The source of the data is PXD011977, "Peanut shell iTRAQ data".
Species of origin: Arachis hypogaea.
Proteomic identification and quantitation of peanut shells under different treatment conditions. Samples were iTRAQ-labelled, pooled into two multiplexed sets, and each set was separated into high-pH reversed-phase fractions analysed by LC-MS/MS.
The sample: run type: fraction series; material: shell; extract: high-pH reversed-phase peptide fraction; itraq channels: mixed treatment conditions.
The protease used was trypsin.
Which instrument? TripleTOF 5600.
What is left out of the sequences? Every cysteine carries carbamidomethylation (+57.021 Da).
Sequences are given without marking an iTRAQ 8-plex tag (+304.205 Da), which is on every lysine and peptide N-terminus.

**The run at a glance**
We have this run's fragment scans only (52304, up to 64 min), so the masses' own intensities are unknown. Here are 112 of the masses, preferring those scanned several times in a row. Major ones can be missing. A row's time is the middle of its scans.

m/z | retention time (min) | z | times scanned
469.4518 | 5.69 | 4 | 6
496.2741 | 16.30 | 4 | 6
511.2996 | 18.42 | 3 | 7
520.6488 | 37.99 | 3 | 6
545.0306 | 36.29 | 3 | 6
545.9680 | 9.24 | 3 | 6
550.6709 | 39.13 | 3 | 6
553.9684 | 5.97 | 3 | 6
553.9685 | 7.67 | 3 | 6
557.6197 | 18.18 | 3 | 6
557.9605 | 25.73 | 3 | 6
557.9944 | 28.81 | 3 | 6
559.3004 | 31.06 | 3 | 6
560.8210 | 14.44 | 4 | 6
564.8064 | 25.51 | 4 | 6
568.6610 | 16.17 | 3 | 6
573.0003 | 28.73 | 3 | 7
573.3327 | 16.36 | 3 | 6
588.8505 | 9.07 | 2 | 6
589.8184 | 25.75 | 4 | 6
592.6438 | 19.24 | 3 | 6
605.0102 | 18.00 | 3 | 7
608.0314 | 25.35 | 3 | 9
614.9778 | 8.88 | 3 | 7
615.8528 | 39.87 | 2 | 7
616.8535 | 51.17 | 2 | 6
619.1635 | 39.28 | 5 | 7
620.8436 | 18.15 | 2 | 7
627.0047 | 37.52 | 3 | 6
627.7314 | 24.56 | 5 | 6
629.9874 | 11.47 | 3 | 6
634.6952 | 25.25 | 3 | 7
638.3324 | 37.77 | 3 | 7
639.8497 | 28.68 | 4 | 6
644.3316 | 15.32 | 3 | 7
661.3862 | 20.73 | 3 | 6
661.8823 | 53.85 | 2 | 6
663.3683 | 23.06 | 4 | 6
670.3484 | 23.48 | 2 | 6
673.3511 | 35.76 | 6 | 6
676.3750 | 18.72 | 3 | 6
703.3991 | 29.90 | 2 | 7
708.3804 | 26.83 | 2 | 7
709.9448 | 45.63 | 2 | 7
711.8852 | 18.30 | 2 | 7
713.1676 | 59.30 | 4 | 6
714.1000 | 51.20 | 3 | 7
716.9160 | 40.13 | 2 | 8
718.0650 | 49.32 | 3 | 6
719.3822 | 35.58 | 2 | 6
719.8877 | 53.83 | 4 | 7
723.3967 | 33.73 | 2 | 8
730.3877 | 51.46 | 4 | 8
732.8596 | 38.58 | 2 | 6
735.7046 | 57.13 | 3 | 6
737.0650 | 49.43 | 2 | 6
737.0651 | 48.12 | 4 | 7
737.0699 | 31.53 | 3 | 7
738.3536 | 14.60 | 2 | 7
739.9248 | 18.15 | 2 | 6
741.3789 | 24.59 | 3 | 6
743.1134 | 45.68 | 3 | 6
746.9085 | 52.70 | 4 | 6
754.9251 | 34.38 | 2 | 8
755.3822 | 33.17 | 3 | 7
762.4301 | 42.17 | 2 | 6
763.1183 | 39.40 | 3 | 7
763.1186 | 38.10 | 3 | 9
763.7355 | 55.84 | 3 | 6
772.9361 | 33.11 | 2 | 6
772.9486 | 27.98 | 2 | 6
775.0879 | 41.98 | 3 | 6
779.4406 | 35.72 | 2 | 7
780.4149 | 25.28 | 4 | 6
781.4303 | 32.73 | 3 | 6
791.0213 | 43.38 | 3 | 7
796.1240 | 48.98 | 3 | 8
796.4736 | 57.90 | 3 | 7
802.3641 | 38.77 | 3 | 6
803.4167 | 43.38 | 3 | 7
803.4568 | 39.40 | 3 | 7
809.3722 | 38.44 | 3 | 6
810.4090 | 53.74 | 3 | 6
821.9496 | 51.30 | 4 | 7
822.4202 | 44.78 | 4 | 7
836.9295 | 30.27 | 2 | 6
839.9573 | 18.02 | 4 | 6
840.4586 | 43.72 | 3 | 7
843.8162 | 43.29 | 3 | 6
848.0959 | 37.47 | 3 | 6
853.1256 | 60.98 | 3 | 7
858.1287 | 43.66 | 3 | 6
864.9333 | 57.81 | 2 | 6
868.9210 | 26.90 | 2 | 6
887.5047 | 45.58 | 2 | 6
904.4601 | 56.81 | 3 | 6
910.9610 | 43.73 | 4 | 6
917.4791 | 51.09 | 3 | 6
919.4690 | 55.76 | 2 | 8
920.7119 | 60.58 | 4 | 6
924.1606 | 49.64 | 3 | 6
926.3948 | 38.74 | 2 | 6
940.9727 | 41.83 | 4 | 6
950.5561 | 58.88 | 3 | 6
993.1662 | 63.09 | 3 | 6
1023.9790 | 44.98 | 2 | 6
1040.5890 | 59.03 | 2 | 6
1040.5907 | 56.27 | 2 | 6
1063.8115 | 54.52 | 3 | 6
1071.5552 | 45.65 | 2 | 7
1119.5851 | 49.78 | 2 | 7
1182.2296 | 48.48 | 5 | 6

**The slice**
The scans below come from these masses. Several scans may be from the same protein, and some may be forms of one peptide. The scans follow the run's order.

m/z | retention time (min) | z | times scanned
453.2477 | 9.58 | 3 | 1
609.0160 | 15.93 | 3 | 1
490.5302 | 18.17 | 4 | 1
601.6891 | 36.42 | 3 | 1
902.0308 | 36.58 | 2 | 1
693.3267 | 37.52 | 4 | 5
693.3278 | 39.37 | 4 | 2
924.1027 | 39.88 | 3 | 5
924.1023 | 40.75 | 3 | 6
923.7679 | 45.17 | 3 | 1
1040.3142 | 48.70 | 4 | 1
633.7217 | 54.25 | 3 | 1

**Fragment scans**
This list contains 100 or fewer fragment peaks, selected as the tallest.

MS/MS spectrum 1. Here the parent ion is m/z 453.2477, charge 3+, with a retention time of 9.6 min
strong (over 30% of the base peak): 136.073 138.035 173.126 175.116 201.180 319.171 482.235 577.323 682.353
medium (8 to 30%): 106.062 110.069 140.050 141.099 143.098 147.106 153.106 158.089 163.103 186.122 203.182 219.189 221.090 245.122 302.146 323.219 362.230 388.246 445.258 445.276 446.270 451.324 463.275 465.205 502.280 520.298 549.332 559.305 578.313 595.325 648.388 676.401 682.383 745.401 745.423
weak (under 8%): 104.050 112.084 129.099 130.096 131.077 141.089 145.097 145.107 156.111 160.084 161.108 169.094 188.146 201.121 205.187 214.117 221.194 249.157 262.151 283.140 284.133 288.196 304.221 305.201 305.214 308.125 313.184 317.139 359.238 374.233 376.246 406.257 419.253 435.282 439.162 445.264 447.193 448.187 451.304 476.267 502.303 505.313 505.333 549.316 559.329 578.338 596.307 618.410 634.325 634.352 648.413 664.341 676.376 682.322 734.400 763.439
ID: GTGGVSIYGSR - 99%
What each peak is:
y(1)	175.116
y(2)	262.151
y(3)	319.171
y(4)	482.235
y(5)	595.325
y(6)	682.353
b(1)	362.230
b(2)	463.275
b(3)	520.298
b(4)	577.323
b(5)	676.401
b(6)	763.439
y(2)-NH3	245.122
y(3)-NH3	302.146
y(4)-NH3	465.205
y(6)-H2O	664.341
b(2)-H2O	445.276
b(4)-H2O	559.305
b(6)-H2O	745.423
a(2)	435.282
a(4)	549.332
internal SI-CO	173.126
internal SI	201.121
internal GGV	214.117
internal YG	221.090
internal YGS	308.125
Y immonium	136.073
cleaved tag	305.214

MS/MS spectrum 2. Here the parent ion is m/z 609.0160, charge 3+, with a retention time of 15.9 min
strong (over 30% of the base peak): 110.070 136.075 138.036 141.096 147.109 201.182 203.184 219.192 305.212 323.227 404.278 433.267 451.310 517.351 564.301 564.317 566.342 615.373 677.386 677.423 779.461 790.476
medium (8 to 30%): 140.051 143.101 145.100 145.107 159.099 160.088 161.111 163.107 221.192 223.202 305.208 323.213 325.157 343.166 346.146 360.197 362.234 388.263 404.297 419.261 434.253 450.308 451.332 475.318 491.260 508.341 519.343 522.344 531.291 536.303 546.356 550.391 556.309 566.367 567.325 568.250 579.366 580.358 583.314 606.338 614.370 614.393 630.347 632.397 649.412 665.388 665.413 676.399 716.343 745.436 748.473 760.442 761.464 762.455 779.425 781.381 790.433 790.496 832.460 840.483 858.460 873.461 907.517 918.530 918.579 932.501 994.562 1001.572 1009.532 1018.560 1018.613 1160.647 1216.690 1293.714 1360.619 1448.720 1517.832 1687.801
ID: QMILQQNVDK - 99%
What each peak is:
y(1)	451.310
y(2)	566.342
y(3)	665.413
y(4)	779.461
y(5)	907.517
b(1)	433.267
b(2)	564.317
b(3)	677.386
b(4)	790.476
b(5)	918.530
b(7)	1160.647
y(6)-NH3	1018.560
a(3)	649.412
cleaved tag	305.212

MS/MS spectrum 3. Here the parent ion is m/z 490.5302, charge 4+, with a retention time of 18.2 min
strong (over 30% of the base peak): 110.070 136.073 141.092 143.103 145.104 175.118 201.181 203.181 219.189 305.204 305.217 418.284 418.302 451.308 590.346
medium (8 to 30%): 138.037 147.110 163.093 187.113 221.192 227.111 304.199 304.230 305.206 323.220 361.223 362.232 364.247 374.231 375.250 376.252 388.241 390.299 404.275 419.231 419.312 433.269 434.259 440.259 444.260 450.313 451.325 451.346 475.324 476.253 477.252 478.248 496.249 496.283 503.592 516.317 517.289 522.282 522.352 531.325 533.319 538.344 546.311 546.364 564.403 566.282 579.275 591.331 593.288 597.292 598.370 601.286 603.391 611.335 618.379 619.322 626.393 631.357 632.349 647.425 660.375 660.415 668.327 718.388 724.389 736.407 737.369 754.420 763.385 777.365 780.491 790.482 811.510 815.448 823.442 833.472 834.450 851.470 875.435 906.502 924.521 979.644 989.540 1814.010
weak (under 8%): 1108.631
ID: LQNYTLAPESSK - 90%
What each peak is:
y(1)	451.325
y(2)	538.344
y(4)	754.420
y(5)	851.470
b(1)	418.302
b(2)	546.364
b(3)	660.415
b(5)	924.521
b(7)	1108.631
y(4)-H2O	736.407
y(5)-H2O	833.472
y(5)-NH3	834.450
b(5)-H2O	906.502
a(1)	390.299
Y immonium	136.073
cleaved tag	305.217

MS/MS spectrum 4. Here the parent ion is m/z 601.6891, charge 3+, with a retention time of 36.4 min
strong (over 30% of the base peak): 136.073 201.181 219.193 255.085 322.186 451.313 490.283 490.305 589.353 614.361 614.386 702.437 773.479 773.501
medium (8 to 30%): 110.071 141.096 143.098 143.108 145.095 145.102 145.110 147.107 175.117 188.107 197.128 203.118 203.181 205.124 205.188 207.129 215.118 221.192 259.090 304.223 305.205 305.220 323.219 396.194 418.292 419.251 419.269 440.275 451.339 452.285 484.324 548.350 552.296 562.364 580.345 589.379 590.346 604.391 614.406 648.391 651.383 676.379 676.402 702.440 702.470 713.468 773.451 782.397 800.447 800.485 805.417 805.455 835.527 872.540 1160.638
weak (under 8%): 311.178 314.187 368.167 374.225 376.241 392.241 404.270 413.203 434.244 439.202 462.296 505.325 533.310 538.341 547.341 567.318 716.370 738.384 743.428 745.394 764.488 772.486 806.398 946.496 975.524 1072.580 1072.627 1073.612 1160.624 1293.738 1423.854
ID: NAVLAVMSVYK - 99%
What each peak is:
y(1)	451.313
y(2)	614.386
y(4)	800.485
b(1)	419.251
b(2)	490.283
b(3)	589.353
b(4)	702.440
b(5)	773.479
b(6)	872.540
y(9)-H2O++	648.391
b(8)-H2O	1072.627
b(8)-NH3	1073.612
a(2)	462.296
Y immonium	136.073

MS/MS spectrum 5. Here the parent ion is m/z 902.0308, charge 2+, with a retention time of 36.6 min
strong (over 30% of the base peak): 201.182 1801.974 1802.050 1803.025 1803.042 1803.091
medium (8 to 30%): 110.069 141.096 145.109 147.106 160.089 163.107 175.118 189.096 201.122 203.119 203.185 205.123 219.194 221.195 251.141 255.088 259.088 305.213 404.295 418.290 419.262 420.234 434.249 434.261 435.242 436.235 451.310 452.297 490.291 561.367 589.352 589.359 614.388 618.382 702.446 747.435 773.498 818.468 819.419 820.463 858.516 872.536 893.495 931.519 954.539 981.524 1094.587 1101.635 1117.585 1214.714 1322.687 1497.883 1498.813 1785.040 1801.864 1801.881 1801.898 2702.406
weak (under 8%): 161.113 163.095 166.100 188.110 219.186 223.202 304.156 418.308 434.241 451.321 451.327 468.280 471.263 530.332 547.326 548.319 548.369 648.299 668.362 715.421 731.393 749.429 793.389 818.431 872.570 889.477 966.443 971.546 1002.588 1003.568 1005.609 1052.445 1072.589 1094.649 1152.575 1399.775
Same neutral mass as scan 4, at another charge and at about the same time. Shared peaks include that scan's b(1), b(2), b(3), b(4), b(6), y(1) and y(2).
ID: NAVLAVMSVYK - 90%
What each peak is:
y(1)	451.321
y(2)	614.388
y(5)	931.519
y(7)	1101.635
y(8)	1214.714
b(1)	419.262
b(2)	490.291
b(3)	589.359
b(4)	702.446
b(6)	872.536
a(3)	561.367
cleaved tag	305.213

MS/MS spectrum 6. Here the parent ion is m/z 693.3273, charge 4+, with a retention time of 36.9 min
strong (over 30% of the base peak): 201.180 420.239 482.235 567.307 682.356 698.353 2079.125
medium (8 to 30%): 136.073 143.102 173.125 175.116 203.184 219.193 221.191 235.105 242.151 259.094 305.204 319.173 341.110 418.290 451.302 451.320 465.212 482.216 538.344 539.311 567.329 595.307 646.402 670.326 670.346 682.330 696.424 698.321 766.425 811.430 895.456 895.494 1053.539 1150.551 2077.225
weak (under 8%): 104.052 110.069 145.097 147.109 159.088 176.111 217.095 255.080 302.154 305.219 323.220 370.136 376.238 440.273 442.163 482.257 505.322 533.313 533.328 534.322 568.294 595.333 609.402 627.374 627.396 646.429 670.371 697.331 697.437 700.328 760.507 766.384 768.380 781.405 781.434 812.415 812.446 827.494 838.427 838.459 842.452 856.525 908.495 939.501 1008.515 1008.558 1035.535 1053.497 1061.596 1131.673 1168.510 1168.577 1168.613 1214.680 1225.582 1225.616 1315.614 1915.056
Against scan 1, the neutral mass is about 1412.56 Da heavier. Recurring here: scan 1's y(1), y(3), y(4) and y(6).
ID: DFMIQGGDFTEGN[Deamidated]GTGGVSIYGSR - 80%; alternatively DFMIQGGDFTEGNGTGGVSIYGSR picked at isotope +1 - 5%; alternatively something else - 15%
Either deamidation, or the instrument picked a heavier isotope.
What each peak is for the leading candidate:
y(1)	175.116
y(3)	319.173
y(4)	482.235
y(6)	682.356
y(7)	781.434
y(8)	838.427
y(9)	895.456
y(13)	1225.582
b(1)	420.239
b(2)	567.307
b(3)	698.353
b(4)	811.430
b(5)	939.501
b(7)	1053.539
b(8)	1168.577
b(9)	1315.614
y(4)-NH3	465.212
b(7)-H2O	1035.535
b(8)-H2O	1150.551
a(2)	539.311
a(3)	670.346
internal IQ	242.151
M immonium	104.052
Y immonium	136.073

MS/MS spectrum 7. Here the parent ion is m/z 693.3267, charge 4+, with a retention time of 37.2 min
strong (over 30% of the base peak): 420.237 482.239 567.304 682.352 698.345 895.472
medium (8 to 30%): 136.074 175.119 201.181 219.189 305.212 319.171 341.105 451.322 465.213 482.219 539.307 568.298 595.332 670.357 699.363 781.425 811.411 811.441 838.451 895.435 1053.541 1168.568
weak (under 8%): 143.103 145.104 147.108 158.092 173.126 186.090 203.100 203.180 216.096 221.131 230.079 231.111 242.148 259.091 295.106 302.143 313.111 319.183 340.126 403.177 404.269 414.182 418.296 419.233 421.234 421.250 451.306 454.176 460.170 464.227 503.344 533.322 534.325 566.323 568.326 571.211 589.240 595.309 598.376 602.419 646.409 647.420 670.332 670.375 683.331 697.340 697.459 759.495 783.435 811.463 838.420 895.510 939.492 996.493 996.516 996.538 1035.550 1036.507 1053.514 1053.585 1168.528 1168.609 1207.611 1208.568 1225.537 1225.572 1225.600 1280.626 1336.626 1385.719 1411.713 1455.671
Relative to scan 1, the neutral mass is about 1412.56 Da heavier. The peaks in common include scan 1's y(1), y(3), y(4) and y(6).
ID: DFMIQGGDFTEGN[Deamidated]GTGGVSIYGSR - 90%
What each peak is:
y(1)	175.119
y(3)	319.171
y(4)	482.239
y(5)	595.309
y(6)	682.352
y(7)	781.425
y(8)	838.451
y(9)	895.472
y(13)	1225.572
y(15)	1455.671
b(1)	420.237
b(2)	567.304
b(3)	698.345
b(4)	811.441
b(5)	939.492
b(6)	996.516
b(7)	1053.541
b(8)	1168.568
y(1)-NH3	158.092
y(3)-NH3	302.143
y(4)-H2O	464.227
y(4)-NH3	465.213
y(13)-NH3	1208.568
y(14)-H2O	1336.626
b(7)-NH3	1036.507
a(2)	539.307
a(3)	670.357
a(4)	783.435
internal GTG	216.096
internal GGD	230.079
internal IQ	242.148
Y immonium	136.074
cleaved tag	305.212

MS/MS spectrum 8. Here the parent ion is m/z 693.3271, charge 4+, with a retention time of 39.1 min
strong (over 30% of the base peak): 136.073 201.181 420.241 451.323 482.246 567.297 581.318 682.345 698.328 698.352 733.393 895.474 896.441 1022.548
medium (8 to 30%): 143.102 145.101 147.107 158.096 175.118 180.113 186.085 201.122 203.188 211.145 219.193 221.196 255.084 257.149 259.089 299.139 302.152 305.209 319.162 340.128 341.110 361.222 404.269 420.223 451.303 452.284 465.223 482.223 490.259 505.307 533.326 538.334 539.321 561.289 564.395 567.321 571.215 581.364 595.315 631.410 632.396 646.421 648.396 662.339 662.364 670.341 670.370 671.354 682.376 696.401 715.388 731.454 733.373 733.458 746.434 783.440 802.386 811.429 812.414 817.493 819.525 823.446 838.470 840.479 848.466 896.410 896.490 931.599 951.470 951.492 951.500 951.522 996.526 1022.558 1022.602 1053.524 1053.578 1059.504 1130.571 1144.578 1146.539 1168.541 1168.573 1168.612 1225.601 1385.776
Same precursor as scan 7, but 2 min later. Shared peaks include that scan's b(4), b(6), b(7), b(8), y(1), y(5), y(6) and y(9).
ID: DFMIQGGDFTEGN[Deamidated]GTGGVSIYGSR - 70%; alternatively DFMIQGGDFTEGNGTGGVSIYGSR picked at isotope +1 - 20%
Either deamidation, or the instrument picked a heavier isotope.
What each peak is for the leading candidate:
y(1)	175.118
y(5)	595.315
y(6)	682.345
y(9)	895.474
y(13)	1225.601
b(1)	420.241
b(2)	567.297
b(3)	698.352
b(4)	811.429
b(6)	996.526
b(7)	1053.524
b(8)	1168.573
a(2)	539.321
a(3)	670.341
a(4)	783.440
Y immonium	136.073

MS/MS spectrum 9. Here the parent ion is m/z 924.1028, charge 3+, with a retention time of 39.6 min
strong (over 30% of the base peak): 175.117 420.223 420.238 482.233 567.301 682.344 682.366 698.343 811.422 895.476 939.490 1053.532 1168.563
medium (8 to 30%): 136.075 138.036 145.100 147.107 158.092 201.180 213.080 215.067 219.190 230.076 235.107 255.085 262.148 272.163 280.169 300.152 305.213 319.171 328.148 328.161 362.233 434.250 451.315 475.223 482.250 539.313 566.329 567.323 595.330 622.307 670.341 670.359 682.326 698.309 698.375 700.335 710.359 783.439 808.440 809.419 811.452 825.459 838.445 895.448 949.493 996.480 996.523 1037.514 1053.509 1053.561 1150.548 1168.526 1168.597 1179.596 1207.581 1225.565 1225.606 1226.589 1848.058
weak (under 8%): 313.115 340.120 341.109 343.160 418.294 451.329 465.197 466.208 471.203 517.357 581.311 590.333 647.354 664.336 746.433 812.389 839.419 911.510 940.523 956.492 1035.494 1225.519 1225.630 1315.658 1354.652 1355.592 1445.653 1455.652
Same neutral mass as scan 7, in a different charge state, but 2 min later. Shared peaks include scan 7's y(1), y(3), y(4), y(6), y(8), y(9), y(13) and y(15).
ID: DFMIQGGDFTEGN[Deamidated]GTGGVSIYGSR - 55%; alternatively DFMIQGGDFTEGNGTGGVSIYGSR picked at isotope +1 - 15%; alternatively something else - 30%
Either deamidation, or the instrument picked a heavier isotope.
What each peak is for the leading candidate:
y(1)	175.117
y(2)	262.148
y(3)	319.171
y(4)	482.233
y(5)	595.330
y(6)	682.344
y(8)	838.445
y(9)	895.476
y(13)	1225.565
y(15)	1455.652
b(1)	420.238
b(2)	567.301
b(3)	698.343
b(4)	811.422
b(5)	939.490
b(6)	996.523
b(7)	1053.532
b(8)	1168.563
y(1)-NH3	158.092
y(6)-H2O	664.336
y(13)-H2O	1207.581
b(8)-H2O	1150.548
a(2)	539.313
a(3)	670.359
a(4)	783.439
internal GGD	230.076
Y immonium	136.075
cleaved tag	305.213

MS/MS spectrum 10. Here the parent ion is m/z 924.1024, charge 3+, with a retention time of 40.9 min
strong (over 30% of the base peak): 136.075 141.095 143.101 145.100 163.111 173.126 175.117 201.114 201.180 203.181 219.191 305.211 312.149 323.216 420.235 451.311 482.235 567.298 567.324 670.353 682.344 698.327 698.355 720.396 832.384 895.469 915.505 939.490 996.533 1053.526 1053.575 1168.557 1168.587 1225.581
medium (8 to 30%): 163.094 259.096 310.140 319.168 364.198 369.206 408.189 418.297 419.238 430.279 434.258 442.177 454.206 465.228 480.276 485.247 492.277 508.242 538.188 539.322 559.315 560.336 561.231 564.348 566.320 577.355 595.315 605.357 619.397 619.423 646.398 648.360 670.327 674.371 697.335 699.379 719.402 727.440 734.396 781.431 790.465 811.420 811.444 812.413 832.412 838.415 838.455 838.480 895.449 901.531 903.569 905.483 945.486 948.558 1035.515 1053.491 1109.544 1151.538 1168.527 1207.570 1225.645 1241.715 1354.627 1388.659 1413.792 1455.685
The same neutral mass as scan 7, in a different charge state, but 4 min later. Recurring here: that scan's y(4), y(5), y(6), y(7), y(8), y(9), y(13) and y(15).
ID: DFMIQGGDFTEGN[Deamidated]GTGGVSIYGSR - 80%; alternatively something else - 20%
What each peak is:
y(1)	175.117
y(3)	319.168
y(4)	482.235
y(5)	595.315
y(6)	682.344
y(7)	781.431
y(8)	838.455
y(9)	895.469
y(13)	1225.581
y(14)	1354.627
y(15)	1455.685
b(1)	420.235
b(2)	567.298
b(3)	698.355
b(4)	811.444
b(5)	939.490
b(7)	1053.526
b(8)	1168.557
y(13)-H2O	1207.570
b(7)-H2O	1035.515
b(8)-NH3	1151.538
a(2)	539.322
a(3)	670.353
Y immonium	136.075
cleaved tag	305.211

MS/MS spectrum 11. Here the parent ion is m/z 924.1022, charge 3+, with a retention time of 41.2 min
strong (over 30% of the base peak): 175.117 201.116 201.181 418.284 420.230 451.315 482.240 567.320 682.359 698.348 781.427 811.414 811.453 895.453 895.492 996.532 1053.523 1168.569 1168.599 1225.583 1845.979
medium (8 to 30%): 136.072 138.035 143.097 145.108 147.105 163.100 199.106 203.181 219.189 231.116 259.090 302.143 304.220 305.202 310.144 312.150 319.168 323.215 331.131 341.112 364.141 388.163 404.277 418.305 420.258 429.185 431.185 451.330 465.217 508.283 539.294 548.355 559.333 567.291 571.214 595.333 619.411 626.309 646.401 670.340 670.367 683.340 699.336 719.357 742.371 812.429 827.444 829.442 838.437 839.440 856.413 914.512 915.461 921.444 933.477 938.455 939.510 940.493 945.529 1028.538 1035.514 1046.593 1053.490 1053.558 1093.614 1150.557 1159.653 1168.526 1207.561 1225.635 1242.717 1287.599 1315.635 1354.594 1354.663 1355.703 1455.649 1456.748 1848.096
The same neutral mass as scan 7, at another charge, but 4 min later. The peaks in common include that scan's y(3), y(4), y(6), y(7), y(8), y(9), y(13) and y(15).
ID: DFMIQGGDFTEGN[Deamidated]GTGGVSIYGSR - 80%; alternatively DFMIQGGDFTEGNGTGGVSIYGSR picked at isotope +1 - 10%
Either deamidation, or the instrument picked a heavier isotope.
What each peak is for the leading candidate:
y(1)	175.117
y(3)	319.168
y(4)	482.240
y(6)	682.359
y(7)	781.427
y(8)	838.437
y(9)	895.453
y(13)	1225.583
y(15)	1455.649
b(3)	698.348
b(6)	996.532
b(7)	1053.523
b(8)	1168.569
b(9)	1315.635
y(3)-NH3	302.143
y(4)-NH3	465.217
y(13)-H2O	1207.561
b(7)-H2O	1035.514
b(8)-H2O	1150.557

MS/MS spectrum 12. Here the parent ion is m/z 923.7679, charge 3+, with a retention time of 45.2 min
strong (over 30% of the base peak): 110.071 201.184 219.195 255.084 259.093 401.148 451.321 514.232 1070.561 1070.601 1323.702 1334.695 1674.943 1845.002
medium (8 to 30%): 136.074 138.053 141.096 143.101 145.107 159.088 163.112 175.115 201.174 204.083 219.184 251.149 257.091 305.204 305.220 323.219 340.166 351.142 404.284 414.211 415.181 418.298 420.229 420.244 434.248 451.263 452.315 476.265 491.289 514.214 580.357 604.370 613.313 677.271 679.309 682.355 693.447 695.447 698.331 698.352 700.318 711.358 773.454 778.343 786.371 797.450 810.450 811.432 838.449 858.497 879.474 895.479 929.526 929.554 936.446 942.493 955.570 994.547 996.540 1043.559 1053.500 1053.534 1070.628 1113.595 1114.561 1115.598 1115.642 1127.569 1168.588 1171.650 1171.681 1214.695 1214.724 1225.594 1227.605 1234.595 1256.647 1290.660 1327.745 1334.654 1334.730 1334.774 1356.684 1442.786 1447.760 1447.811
Compared with scan 7, the neutral mass is about 1.00 Da lighter. The peaks in common include scan 7's b(1), b(3), b(4), b(7), y(6), y(8) and y(9).
ID: DFMIQGGDFTEGNGTGGVSIYGSR - 90%
What each peak is:
y(6)	682.355
y(8)	838.449
y(9)	895.479
b(1)	420.244
b(3)	698.352
b(4)	811.432
b(7)	1053.534
Y immonium	136.074

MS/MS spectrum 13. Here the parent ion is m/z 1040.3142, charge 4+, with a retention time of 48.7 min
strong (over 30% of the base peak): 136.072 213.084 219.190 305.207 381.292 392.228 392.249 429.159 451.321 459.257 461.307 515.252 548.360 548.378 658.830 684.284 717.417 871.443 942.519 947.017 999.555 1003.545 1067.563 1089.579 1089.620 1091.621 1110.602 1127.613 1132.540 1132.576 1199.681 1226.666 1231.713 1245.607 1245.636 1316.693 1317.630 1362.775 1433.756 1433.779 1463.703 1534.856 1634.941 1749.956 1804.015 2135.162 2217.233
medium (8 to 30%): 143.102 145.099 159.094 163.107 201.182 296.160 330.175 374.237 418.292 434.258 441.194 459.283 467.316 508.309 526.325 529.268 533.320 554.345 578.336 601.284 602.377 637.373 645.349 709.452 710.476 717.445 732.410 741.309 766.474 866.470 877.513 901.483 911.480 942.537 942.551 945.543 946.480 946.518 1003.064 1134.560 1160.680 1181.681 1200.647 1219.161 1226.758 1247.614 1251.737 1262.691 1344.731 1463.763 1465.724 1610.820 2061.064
ID: RPAILADGTYATQSAALETAMSPPTLVQGPLSSVGNLR - 90%
What each peak is:
y(7)	732.410
y(9)	942.537
y(10)	999.555
y(11)	1127.613
y(12)	1226.666
y(16)	1634.941
b(1)	461.307
b(10)	1362.775
b(11)	1433.779
b(11)++	717.417
b(12)	1534.856
b(14)	1749.956
b(16)++	946.518
b(17)++	1003.064
b(18)++	1067.563
b(21)++	1219.161
y(11)-NH3	1110.602
b(9)-H2O	1181.681
b(14)-H2O++	866.470
internal PPT	296.160

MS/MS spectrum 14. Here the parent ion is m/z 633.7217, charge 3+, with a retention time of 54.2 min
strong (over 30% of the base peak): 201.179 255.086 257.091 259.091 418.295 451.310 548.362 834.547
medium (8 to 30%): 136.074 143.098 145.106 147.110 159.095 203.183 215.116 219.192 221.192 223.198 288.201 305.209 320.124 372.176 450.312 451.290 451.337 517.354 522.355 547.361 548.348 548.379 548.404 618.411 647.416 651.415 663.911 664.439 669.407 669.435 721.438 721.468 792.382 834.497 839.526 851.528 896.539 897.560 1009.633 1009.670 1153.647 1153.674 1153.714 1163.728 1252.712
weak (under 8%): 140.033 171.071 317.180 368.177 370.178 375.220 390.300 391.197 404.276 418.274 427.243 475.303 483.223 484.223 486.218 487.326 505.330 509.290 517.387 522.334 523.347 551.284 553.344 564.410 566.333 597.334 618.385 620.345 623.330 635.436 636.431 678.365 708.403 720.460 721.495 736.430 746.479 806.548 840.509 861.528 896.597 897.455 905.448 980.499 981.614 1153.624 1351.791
ID: IVFGLFGDVVPK - 99%
What each peak is:
y(1)	451.310
y(2)	548.379
y(5)	861.528
b(1)	418.295
b(3)	664.439
b(4)	721.468
b(5)	834.547
b(6)	981.614
b(8)	1153.647
b(9)	1252.712
b(10)	1351.791
a(1)	390.300
a(3)	636.431
a(5)	806.548

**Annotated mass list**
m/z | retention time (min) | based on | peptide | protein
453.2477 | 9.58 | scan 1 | GTGGVSIYGSR | Peptidyl-prolyl cis-trans isomerase (A0A445BLI6)
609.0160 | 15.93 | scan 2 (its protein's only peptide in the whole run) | QMILQQNVDK | Protein CROWDED NUCLEI (A0A445ARD3) (rests on one peptide)
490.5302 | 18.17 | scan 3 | LQNYTLAPESSK | Coatomer subunit beta (A0A445BQU1)
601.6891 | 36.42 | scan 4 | NAVLAVMSVYK | Coatomer subunit beta (A0A445BQU1)
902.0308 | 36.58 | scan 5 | NAVLAVMSVYK | Coatomer subunit beta (A0A445BQU1)
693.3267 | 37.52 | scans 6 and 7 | DFMIQGGDFTEGN[Deamidated]GTGGVSIYGSR | Peptidyl-prolyl cis-trans isomerase (A0A445BLI6)
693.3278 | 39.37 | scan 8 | DFMIQGGDFTEGN[Deamidated]GTGGVSIYGSR (uncertain) | Peptidyl-prolyl cis-trans isomerase (A0A445BLI6)
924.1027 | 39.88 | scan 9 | DFMIQGGDFTEGN[Deamidated]GTGGVSIYGSR (uncertain) | Peptidyl-prolyl cis-trans isomerase (A0A445BLI6), if the peptide is right
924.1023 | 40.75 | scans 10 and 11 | DFMIQGGDFTEGN[Deamidated]GTGGVSIYGSR (uncertain) | Peptidyl-prolyl cis-trans isomerase (A0A445BLI6)
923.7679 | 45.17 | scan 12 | DFMIQGGDFTEGNGTGGVSIYGSR | Peptidyl-prolyl cis-trans isomerase (A0A445BLI6)
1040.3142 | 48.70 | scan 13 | RPAILADGTYATQSAALETAMSPPTLVQGPLSSVGNLR | Coatomer subunit beta (A0A445BQU1)
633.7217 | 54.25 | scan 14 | IVFGLFGDVVPK | Peptidyl-prolyl cis-trans isomerase (A0A445BLI6)

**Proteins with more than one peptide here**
- Scans 1, 6, 7, 8, 11, 12 and 14: 3 peptides of Peptidyl-prolyl cis-trans isomerase (Ahy_A09g045088, A0A445BLI6). These scans cover residues 111-122 and 167-190 of its 278 residues. Scans 9 and 10 may belong here too.
- Scans 3, 4, 5 and 13: 3 peptides of Coatomer subunit beta (Ahy_A09g046749, A0A445BQU1). These scans cover residues 150-160, 512-549 and 775-786 of its 951 residues.